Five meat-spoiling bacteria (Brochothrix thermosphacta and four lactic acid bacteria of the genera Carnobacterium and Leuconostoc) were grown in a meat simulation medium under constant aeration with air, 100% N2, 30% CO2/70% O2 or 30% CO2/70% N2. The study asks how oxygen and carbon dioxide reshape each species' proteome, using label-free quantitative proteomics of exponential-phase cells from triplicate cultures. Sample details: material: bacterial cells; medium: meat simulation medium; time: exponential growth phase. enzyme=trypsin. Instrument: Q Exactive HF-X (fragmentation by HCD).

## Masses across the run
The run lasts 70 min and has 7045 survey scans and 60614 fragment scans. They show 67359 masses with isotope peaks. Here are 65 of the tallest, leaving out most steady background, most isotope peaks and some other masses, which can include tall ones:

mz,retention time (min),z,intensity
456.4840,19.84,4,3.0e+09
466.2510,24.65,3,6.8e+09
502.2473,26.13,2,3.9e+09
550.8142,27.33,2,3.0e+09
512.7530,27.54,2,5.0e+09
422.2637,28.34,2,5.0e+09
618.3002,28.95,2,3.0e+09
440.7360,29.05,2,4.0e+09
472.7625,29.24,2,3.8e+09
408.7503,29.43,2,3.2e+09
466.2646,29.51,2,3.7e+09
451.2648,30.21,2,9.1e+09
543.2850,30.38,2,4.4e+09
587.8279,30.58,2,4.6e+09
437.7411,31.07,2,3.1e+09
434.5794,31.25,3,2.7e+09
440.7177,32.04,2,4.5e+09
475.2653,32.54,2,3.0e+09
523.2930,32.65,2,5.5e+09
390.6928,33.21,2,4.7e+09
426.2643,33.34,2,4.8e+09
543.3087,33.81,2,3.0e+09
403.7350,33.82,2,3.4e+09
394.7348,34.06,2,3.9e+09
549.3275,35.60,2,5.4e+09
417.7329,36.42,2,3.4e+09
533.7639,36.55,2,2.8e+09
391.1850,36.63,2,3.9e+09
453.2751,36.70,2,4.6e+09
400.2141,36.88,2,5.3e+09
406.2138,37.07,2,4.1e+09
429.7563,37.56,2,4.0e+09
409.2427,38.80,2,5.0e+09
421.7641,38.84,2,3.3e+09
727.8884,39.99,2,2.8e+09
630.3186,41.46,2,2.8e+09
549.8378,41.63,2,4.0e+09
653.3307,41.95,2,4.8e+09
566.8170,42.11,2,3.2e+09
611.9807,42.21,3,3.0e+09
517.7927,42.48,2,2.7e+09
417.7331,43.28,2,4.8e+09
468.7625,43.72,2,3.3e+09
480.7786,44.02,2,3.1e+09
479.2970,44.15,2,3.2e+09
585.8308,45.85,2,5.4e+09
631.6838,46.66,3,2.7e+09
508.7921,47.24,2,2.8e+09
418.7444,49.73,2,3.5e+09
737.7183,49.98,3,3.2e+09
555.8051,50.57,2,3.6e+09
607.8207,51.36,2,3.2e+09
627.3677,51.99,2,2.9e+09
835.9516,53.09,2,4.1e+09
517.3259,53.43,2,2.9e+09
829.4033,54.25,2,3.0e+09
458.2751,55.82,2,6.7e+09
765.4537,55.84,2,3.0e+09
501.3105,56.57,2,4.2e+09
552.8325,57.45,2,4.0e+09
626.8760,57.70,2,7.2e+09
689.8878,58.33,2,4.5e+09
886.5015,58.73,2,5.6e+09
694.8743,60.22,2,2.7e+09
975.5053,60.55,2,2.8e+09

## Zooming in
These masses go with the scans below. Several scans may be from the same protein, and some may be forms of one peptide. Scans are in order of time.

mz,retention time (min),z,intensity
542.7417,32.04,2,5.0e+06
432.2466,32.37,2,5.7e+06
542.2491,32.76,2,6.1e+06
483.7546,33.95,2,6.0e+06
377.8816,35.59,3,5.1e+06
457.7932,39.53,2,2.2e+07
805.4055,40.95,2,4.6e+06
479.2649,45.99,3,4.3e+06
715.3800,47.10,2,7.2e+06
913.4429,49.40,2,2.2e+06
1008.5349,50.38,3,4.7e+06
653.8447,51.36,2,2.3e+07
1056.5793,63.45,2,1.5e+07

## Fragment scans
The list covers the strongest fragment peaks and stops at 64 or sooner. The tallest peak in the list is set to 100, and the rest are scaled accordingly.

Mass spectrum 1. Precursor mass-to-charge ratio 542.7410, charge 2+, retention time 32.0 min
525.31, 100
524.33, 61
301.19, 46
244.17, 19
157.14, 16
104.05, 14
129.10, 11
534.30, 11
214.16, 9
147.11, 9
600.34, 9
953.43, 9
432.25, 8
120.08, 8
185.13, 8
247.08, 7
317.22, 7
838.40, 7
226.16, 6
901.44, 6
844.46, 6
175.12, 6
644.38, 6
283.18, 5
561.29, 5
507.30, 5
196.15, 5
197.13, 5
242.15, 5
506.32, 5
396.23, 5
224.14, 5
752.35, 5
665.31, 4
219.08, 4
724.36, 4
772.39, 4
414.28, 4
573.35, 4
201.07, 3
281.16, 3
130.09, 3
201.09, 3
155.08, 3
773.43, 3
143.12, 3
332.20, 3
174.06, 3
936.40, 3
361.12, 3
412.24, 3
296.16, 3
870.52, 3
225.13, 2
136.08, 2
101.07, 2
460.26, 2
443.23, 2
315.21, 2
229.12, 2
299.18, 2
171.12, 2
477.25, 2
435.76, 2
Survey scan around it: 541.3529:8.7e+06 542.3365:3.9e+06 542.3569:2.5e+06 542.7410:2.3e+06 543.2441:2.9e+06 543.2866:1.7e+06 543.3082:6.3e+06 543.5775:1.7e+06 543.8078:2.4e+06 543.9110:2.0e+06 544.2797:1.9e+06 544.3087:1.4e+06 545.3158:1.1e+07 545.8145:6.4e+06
Proposed peptides:
#1 MDNYEN(deam)GLK, probability 99%
Source protein: Carboxymuconolactone decarboxylase family protein (KIJ12_05275, A0A9Q3SX35)
Peak annotations: imm. M at 104.05, y1-18 at 129.10, y1-17 at 130.09, imm. Y at 136.08, y1 at 147.11, a2 at 219.08, b2 at 247.08, y3 at 317.22, b3 at 361.12, y4 at 432.25, y5 at 561.29, y6 at 724.36, y7 at 838.40, y8-17 at 936.40, y8 at 953.43

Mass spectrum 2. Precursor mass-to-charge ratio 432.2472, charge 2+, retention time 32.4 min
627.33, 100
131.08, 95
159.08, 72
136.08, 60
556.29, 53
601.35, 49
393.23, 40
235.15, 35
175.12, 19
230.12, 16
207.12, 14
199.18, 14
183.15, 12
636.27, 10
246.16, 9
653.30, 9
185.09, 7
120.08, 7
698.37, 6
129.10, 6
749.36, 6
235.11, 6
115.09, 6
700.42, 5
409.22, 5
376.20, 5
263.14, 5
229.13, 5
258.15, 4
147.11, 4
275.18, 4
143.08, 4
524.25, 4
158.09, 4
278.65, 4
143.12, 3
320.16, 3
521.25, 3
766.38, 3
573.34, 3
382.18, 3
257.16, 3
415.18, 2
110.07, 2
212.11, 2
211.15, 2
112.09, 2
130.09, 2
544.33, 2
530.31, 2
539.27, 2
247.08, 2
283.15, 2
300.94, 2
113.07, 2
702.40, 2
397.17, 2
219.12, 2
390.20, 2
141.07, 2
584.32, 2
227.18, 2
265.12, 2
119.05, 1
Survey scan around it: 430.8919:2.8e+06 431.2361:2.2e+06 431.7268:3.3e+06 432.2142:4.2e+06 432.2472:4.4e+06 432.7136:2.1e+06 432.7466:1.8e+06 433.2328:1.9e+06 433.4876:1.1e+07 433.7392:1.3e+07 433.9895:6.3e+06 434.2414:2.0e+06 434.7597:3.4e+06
Proposed peptides:
#1 YVGIANAR, probability 98%
Source protein: M15 family metallopeptidase (KIJ12_00625, A0A9Q3XUK8)
Peak annotations: imm. R-17 at 112.09, imm. Y at 136.08, y1-17 at 158.09, y1 at 175.12, y2-17 at 229.13, a2 at 235.15, y2 at 246.16, b2 at 263.14, b3 at 320.16, y5 at 544.33, y6-17 at 584.32, y6 at 601.35, y7 at 700.42
Likely co-fragmented peptide: IIDMDQK (2+), giving y1 at 147.11, b2 at 227.18, y2 at 275.18, y3 at 390.20, y4 at 521.25, y5 at 636.27, y6 at 749.36

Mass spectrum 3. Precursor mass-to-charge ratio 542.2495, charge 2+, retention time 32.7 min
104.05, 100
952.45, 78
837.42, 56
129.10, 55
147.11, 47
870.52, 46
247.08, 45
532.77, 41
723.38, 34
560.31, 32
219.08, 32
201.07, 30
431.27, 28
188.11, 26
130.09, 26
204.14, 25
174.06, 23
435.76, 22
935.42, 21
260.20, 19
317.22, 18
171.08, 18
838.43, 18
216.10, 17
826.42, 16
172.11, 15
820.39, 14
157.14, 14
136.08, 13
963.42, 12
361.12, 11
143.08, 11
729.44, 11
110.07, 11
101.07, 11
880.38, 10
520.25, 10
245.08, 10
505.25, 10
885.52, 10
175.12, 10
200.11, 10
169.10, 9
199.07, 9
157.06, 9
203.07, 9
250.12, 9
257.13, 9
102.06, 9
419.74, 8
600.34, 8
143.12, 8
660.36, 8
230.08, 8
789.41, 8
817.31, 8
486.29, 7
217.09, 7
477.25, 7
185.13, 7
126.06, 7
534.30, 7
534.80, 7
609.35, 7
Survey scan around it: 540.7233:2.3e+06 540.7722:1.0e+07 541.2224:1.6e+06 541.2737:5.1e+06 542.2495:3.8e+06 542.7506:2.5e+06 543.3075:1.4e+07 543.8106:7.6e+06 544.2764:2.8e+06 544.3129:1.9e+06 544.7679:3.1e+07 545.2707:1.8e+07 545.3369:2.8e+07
Against scan 1, this peptide measures about 0.98 Da lighter. The peaks in common include scan 1's b2, b3, y1 and y3. Moved by the same mass: scan 1's y4 to 431.27, y5 to 560.31, y6 to 723.38, y7 to 837.42, y8 to 952.45.
Proposed peptides:
#1 MDNYENGLK, probability 99%
Source protein: Carboxymuconolactone decarboxylase family protein (KIJ12_05275, A0A9Q3SX35)
Peak annotations: imm. E at 102.06, imm. M at 104.05, y1-18 at 129.10, y1-17 at 130.09, imm. Y at 136.08, y1 at 147.11, a2 at 219.08, internal-DN at 230.08, b2 at 247.08, y2 at 260.20, y3 at 317.22, b3 at 361.12, y4 at 431.27, y5 at 560.31, y6 at 723.38, y7-17 at 820.39, y7 at 837.42, y8-17 at 935.42, y8 at 952.45

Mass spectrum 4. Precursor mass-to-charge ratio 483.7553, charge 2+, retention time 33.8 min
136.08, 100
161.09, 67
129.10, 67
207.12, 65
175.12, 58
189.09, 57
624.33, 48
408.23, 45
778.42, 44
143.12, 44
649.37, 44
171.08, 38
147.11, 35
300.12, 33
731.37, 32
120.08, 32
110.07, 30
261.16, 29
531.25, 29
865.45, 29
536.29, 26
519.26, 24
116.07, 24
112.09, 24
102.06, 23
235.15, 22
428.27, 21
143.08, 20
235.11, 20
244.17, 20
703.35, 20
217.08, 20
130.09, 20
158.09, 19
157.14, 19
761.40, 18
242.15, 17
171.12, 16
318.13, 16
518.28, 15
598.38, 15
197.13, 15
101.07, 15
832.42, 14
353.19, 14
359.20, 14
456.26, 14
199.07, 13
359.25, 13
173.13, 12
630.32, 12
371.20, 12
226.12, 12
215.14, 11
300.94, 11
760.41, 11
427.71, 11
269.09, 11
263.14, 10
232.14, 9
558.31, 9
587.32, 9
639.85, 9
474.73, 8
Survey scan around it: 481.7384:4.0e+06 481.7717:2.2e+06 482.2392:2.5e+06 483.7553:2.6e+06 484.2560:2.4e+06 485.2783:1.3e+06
Proposed peptides:
#1 TSEIQFNK, probability 99%
Source protein: M15 family metallopeptidase (KIJ12_00625, A0A9Q3XUK8)
Peak annotations: imm. Q at 101.07, imm. E at 102.06, imm. F at 120.08, y1-18 at 129.10, y1-17 at 130.09, y1 at 147.11, a2 at 161.09, b2-18 at 171.08, b2 at 189.09, y2 at 261.16, b3-18 at 300.12, b3 at 318.13, internal-EIQ-18 at 353.19, internal-EIQ at 371.20, y3 at 408.23, y4-18 at 518.28, y4-17 at 519.26, y4 at 536.29, y5 at 649.37, y6-18 at 760.41, y6-17 at 761.40, y6 at 778.42, y7 at 865.45

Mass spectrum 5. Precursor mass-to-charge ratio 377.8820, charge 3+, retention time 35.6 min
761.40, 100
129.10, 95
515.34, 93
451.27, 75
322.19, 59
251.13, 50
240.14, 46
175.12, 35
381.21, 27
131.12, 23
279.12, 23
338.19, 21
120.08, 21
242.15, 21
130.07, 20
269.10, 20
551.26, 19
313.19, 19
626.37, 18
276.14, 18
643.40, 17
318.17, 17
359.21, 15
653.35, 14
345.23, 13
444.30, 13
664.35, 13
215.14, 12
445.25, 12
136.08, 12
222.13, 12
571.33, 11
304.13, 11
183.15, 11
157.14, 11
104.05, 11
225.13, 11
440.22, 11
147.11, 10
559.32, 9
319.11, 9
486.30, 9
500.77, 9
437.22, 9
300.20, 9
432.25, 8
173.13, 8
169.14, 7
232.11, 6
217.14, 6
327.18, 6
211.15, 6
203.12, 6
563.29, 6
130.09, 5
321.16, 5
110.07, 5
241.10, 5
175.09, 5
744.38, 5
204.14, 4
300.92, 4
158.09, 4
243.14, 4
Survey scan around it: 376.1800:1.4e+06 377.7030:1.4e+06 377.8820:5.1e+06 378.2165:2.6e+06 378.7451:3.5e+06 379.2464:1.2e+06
Proposed peptides:
#1 IEKPLNDFR, probability 99%
Source protein: M15 family metallopeptidase (KIJ12_00625, A0A9Q3XUK8)
Peak annotations: imm. F at 120.08, y1-17 at 158.09, y1 at 175.12, a2 at 215.14, b2-18 at 225.13, b2 at 243.14, y4^2+ at 276.14, y2 at 322.19, y6^2+ at 381.21, y3 at 437.22, internal-PLND at 440.22, y7^2+ at 445.25, y8-18^2+ at 500.77, y4 at 551.26, y5 at 664.35, y6-17 at 744.38, y6 at 761.40

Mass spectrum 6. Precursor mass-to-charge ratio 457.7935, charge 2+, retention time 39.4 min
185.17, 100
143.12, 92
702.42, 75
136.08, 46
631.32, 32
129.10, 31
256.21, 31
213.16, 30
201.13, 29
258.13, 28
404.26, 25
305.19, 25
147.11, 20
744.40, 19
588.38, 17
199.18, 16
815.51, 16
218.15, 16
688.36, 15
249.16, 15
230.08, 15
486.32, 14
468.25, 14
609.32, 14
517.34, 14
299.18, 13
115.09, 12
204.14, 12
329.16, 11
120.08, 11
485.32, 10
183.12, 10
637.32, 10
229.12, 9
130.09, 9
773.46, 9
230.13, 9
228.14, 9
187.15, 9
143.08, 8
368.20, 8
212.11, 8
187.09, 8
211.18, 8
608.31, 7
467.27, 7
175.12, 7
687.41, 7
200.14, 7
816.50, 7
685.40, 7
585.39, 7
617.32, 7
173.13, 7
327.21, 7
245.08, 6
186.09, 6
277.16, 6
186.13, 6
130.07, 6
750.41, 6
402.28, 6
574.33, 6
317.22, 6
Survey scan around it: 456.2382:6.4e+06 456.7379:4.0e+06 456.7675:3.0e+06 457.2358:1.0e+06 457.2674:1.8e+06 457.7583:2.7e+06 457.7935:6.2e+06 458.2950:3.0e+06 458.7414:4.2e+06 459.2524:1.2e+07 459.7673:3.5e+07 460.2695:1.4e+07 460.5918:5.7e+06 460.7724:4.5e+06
Proposed peptides:
#1 VLNAISVAK, probability 99%
Source protein: Carboxymuconolactone decarboxylase family protein (KIJ12_05275, A0A9Q3SX35)
Peak annotations: y1-18 at 129.10, y1-17 at 130.09, y1 at 147.11, a2 at 185.17, y2-18 at 200.14, y2-17 at 201.13, b2 at 213.16, y2 at 218.15, internal-LNA at 299.18, y3 at 317.22, b3 at 327.21, y4 at 404.26, y5 at 517.34, y6 at 588.38, y7-17 at 685.40, y7 at 702.42, y8 at 815.51

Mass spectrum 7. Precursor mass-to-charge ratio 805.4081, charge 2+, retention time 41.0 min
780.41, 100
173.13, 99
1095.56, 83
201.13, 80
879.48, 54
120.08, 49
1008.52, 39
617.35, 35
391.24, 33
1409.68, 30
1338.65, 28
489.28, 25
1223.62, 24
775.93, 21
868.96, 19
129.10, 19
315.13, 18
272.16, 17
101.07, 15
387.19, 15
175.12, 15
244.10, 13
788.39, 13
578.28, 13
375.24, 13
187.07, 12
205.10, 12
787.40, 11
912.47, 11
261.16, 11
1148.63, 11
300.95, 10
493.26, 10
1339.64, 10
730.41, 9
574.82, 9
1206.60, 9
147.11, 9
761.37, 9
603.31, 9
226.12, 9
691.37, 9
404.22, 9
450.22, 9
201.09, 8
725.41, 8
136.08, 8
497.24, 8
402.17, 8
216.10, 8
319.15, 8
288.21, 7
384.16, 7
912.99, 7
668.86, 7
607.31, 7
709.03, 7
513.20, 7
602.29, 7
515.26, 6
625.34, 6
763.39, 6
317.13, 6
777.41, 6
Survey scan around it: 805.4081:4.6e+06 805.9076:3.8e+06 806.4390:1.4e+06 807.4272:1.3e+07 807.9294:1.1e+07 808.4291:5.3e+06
Proposed peptides:
#1 SIADQSEVYQNSLR, probability 99%
Source protein: M15 family metallopeptidase (KIJ12_00625, A0A9Q3XUK8)
Peak annotations: imm. Q at 101.07, imm. Y at 136.08, a2 at 173.13, y1 at 175.12, internal-AD at 187.07, b2 at 201.13, internal-QS at 216.10, internal-DQ at 244.10, b3 at 272.16, y2 at 288.21, internal-ADQ at 315.13, y3 at 375.24, b4 at 387.19, internal-ADQS at 402.17, y4 at 489.28, b5-18 at 497.24, b5 at 515.26, y10-18^2+ at 603.31, y5 at 617.35, y6 at 780.41, y7 at 879.48, y8 at 1008.52, y9 at 1095.56, y10-17 at 1206.60, y10 at 1223.62, y11 at 1338.65, y12 at 1409.68

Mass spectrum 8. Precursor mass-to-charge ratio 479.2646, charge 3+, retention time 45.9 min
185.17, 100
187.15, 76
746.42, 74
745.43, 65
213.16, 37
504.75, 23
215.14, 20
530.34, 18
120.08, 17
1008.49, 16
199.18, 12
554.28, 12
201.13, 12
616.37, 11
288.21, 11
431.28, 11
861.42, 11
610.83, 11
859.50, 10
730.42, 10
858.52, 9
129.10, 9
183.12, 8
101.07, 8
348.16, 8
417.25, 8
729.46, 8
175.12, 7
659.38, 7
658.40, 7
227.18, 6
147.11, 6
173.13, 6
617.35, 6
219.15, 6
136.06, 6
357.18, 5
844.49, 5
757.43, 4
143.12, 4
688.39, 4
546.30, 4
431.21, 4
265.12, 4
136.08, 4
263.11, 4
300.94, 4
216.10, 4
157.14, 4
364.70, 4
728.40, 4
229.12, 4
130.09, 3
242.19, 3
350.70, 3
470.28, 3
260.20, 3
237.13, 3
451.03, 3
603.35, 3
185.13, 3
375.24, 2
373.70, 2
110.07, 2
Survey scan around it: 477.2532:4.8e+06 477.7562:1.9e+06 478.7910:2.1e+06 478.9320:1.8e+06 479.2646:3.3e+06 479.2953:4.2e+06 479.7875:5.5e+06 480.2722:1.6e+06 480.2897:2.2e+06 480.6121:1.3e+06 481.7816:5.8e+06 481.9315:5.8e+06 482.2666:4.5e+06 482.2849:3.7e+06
Proposed peptides:
#1 TLLVFDEADQRK with an M+1 precursor, probability 99%
Source protein: Carboxymuconolactone decarboxylase family protein (KIJ12_05275, A0A9Q3SX35)
Peak annotations: imm. Q at 101.07, imm. F at 120.08, y1-18 at 129.10, y1-17 at 130.09, y1 at 147.11, a2 at 187.15, b2 at 215.14, y6-18^2+ at 364.70, y6^2+ at 373.70, y7^2+ at 431.21, y3 at 431.28, y8^2+ at 504.75, y4 at 546.30, y9^2+ at 554.28, y10^2+ at 610.83, y5 at 617.35, y7 at 861.42, y8 at 1008.49

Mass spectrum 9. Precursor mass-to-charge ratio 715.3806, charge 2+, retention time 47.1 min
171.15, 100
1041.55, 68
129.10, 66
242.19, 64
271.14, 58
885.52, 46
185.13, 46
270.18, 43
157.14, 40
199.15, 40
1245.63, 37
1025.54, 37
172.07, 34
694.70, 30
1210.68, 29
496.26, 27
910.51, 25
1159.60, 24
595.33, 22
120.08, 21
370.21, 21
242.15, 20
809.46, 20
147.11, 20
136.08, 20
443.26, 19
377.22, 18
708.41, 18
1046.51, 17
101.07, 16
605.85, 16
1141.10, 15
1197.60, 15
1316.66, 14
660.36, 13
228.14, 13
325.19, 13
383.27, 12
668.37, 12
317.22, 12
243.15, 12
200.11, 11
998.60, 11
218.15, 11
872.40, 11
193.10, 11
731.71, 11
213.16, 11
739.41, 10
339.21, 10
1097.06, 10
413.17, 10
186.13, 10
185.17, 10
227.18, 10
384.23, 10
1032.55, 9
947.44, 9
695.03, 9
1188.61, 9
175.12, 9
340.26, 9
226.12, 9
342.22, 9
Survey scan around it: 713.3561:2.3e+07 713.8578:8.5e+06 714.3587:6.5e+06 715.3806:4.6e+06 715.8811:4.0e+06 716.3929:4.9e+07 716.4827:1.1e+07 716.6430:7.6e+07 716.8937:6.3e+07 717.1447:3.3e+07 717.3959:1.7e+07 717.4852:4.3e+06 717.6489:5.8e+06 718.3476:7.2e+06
Proposed peptides:
#1 IAGYDTTLVSAYR, probability 99%
Source protein: M15 family metallopeptidase (KIJ12_00625, A0A9Q3XUK8)
Peak annotations: imm. Y at 136.08, a2 at 157.14, y1 at 175.12, b2 at 185.13, b3 at 242.15, y4 at 496.26, y5 at 595.33, y6 at 708.41, y7 at 809.46, y8 at 910.51, y9 at 1025.54, y10 at 1188.61, y11 at 1245.63, y12 at 1316.66

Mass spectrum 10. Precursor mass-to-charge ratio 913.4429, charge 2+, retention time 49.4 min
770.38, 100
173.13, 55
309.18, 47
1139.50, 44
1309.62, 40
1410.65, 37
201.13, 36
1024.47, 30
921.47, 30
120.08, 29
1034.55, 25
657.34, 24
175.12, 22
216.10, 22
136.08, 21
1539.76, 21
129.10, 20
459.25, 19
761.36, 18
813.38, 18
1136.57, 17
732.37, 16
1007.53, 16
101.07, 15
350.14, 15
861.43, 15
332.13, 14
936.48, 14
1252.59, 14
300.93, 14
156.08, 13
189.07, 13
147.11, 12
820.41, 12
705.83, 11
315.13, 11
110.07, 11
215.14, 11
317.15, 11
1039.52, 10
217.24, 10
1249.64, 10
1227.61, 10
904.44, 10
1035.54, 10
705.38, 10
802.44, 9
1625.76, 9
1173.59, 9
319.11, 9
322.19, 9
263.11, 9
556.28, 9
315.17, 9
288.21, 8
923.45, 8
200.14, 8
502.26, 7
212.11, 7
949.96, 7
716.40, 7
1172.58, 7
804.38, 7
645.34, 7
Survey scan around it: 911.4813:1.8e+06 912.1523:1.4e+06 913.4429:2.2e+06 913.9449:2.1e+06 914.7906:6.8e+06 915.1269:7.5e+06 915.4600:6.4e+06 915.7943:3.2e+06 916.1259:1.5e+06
Proposed peptides:
#1 SISQTGIDYESWHFR, probability 99%
Source protein: M15 family metallopeptidase (KIJ12_00625, A0A9Q3XUK8)
Peak annotations: imm. Q at 101.07, imm. H at 110.07, imm. F at 120.08, imm. Y at 136.08, a2 at 173.13, y1 at 175.12, b2 at 201.13, internal-SQT at 317.15, y2 at 322.19, y3 at 459.25, b6-18 at 556.28, y11^2+ at 705.83, y5 at 732.37, y13-18^2+ at 804.38, y13^2+ at 813.38, precursor-18^2+ at 904.44, y7 at 1024.47, y8 at 1139.50, y9 at 1252.59, y10 at 1309.62, y11 at 1410.65, y13 at 1625.76

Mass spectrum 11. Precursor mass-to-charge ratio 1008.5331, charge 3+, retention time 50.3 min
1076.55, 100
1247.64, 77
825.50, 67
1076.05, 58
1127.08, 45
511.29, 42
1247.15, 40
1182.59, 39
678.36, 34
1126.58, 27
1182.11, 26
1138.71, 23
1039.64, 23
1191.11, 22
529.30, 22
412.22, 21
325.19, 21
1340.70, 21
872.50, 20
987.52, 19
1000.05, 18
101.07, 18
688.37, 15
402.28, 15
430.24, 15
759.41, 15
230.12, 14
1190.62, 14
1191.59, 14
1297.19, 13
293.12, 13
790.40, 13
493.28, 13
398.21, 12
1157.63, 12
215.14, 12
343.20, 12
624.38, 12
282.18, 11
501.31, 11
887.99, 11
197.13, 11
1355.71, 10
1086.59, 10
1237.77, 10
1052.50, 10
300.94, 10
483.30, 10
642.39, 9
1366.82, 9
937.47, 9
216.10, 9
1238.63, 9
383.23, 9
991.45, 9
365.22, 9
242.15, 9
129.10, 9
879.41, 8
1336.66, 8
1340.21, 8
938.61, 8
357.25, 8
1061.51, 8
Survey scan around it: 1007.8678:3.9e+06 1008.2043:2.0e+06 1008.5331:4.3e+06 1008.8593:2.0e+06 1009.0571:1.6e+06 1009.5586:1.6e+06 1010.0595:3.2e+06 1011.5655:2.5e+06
Proposed peptides:
#1 LTQSVIQTPGSSEHQTGLAVDLAGNDALAK with an M+2 precursor, probability 35%
#2 LTQSVIQTPGSSEHQ(deam)TGLAVDLAGNDALAK with an M+1 precursor, probability 30%
#3 LTQSVIQ(deam)TPGSSEHQTGLAVDLAGNDALAK with an M+1 precursor, probability 20%
Source protein: M15 family metallopeptidase (KIJ12_00625, A0A9Q3XUK8)
Peak annotations for the first candidate: imm. Q at 101.07, y1-18 at 129.10, b2-18 at 197.13, b2 at 215.14, internal-GLA at 242.15, b3-18 at 325.19, b3 at 343.20, y4 at 402.28, b4-18 at 412.22, b4 at 430.24, a5 at 501.31, b5-18 at 511.29, b5 at 529.30, b6-18 at 624.38, b6 at 642.39, y7 at 688.37, y8 at 759.41, y9 at 872.50, y10 at 987.52, y22^2+ at 1076.05, y22^2+ isotope at 1076.55, y11 at 1086.59, y23^2+ at 1126.58, y23^2+ isotope at 1127.08, y12 at 1157.63, y24-17^2+ at 1182.11, y24^2+ at 1190.62, y25-17^2+ at 1238.63, y25^2+ at 1247.15, y27^2+ at 1340.21, y27^2+ isotope at 1340.70

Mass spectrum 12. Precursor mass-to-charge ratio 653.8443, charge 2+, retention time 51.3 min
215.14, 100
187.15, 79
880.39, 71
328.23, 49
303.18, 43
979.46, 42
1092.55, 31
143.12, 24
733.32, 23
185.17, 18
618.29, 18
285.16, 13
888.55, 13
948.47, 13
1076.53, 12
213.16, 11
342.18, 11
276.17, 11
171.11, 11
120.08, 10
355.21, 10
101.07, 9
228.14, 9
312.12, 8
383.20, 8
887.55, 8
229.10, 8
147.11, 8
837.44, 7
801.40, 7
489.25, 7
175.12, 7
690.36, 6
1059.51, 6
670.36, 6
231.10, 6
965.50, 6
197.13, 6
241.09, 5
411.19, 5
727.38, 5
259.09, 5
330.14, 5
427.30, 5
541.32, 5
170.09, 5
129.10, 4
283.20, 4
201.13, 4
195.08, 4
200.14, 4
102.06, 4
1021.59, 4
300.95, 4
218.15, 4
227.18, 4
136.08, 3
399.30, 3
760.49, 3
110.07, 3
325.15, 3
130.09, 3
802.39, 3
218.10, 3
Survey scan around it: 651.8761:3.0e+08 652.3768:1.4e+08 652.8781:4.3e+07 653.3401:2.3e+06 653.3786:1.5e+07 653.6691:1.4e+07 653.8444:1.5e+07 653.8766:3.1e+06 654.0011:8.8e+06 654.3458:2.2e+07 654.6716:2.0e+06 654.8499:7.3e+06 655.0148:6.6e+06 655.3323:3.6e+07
Proposed peptides:
#1 TLLVFDEADQR, probability 99%
Source protein: Carboxymuconolactone decarboxylase family protein (KIJ12_05275, A0A9Q3SX35)
Peak annotations: imm. Q at 101.07, imm. E at 102.06, imm. F at 120.08, y1 at 175.12, internal-LV-28 at 185.17, a2 at 187.15, b2-18 at 197.13, internal-LV at 213.16, b2 at 215.14, internal-LL at 227.18, y2 at 303.18, b3 at 328.23, a4 at 399.30, b4 at 427.30, y4 at 489.25, y5 at 618.29, y6 at 733.32, y7 at 880.39, y8 at 979.46, y9 at 1092.55

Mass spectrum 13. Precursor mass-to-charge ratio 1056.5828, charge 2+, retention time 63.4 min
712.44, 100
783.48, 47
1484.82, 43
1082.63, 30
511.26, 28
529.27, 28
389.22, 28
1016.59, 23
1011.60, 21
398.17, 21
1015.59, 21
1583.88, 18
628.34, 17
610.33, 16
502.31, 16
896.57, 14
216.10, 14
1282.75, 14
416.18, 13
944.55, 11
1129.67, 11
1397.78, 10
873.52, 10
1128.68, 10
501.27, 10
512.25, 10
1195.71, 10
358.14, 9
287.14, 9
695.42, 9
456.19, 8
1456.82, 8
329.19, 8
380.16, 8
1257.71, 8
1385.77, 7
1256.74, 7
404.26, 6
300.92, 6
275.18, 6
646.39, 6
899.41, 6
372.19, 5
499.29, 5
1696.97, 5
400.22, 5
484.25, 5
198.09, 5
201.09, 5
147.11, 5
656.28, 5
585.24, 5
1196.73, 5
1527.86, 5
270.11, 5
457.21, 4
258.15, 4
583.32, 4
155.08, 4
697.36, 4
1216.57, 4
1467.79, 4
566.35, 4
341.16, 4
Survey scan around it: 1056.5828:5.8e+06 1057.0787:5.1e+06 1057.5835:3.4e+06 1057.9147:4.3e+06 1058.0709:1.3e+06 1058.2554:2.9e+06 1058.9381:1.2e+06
Proposed peptides:
#1 EASQLVSDSLADIAPLLNQK, probability 90%
Source protein: Carboxymuconolactone decarboxylase family protein (KIJ12_05275, A0A9Q3SX35)
Peak annotations: y1 at 147.11, internal-SQ-18 at 198.09, b2 at 201.09, internal-SQ at 216.10, y2-17 at 258.15, b3-18 at 270.11, y2 at 275.18, internal-ASQ at 287.14, internal-SQL at 329.19, y3-17 at 372.19, y3 at 389.22, b4-18 at 398.17, internal-ASQL at 400.22, b4 at 416.18, a5 at 501.27, y4 at 502.31, b5-18 at 511.26, b5 at 529.27, b6-18 at 610.33, b6 at 628.34, y6-17 at 695.42, b7-18 at 697.36, y6 at 712.44, y7 at 783.48, y8 at 896.57, y9 at 1011.60, y10 at 1082.63, y11 at 1195.71, b12 at 1216.57, y12 at 1282.75, y13 at 1397.78, y14-17 at 1467.79, y14 at 1484.82, y15 at 1583.88, y16 at 1696.97
Likely co-fragmented peptide: GPWDEAAEQIAAGAVLEGTVK (2+), giving b2 at 155.08, b3 at 341.16, y4 at 404.26, b4 at 456.19, b5 at 585.24, b6 at 656.28, y10 at 944.55, y11 at 1015.59, y12 at 1128.68, y13 at 1256.74, y14 at 1385.77, y15 at 1456.82, y16 at 1527.86

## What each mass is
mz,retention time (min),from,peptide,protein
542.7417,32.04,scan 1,MDNYEN(deam)GLK,Carboxymuconolactone decarboxylase family protein (A0A9Q3SX35)
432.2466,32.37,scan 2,YVGIANAR,M15 family metallopeptidase (A0A9Q3XUK8)
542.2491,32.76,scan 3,MDNYENGLK,Carboxymuconolactone decarboxylase family protein (A0A9Q3SX35)
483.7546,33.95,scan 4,TSEIQFNK,M15 family metallopeptidase (A0A9Q3XUK8)
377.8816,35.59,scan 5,IEKPLNDFR,M15 family metallopeptidase (A0A9Q3XUK8)
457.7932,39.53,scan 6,VLNAISVAK,Carboxymuconolactone decarboxylase family protein (A0A9Q3SX35)
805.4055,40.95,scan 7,SIADQSEVYQNSLR,M15 family metallopeptidase (A0A9Q3XUK8)
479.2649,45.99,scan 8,TLLVFDEADQRK with an M+1 precursor,Carboxymuconolactone decarboxylase family protein (A0A9Q3SX35)
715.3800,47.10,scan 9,IAGYDTTLVSAYR,M15 family metallopeptidase (A0A9Q3XUK8)
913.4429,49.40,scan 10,SISQTGIDYESWHFR,M15 family metallopeptidase (A0A9Q3XUK8)
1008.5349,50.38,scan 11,LTQSVIQTPGSSEHQTGLAVDLAGNDALAK with an M+2 precursor (uncertain),M15 family metallopeptidase (A0A9Q3XUK8)
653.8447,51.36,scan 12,TLLVFDEADQR,Carboxymuconolactone decarboxylase family protein (A0A9Q3SX35)
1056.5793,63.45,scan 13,EASQLVSDSLADIAPLLNQK,Carboxymuconolactone decarboxylase family protein (A0A9Q3SX35)

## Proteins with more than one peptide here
- Scans 1, 3, 6, 8, 12 and 13: 5 peptides of Carboxymuconolactone decarboxylase family protein (KIJ12_05275, A0A9Q3SX35). These scans cover residues 1-9, 18-49 and 107-115 of its 121 residues.
- Scans 2, 4, 5, 7, 9, 10 and 11: 7 peptides of M15 family metallopeptidase (KIJ12_00625, A0A9Q3XUK8). These scans cover residues 75-82, 94-102, 107-133, 148-177 and 213-235 of its 257 residues.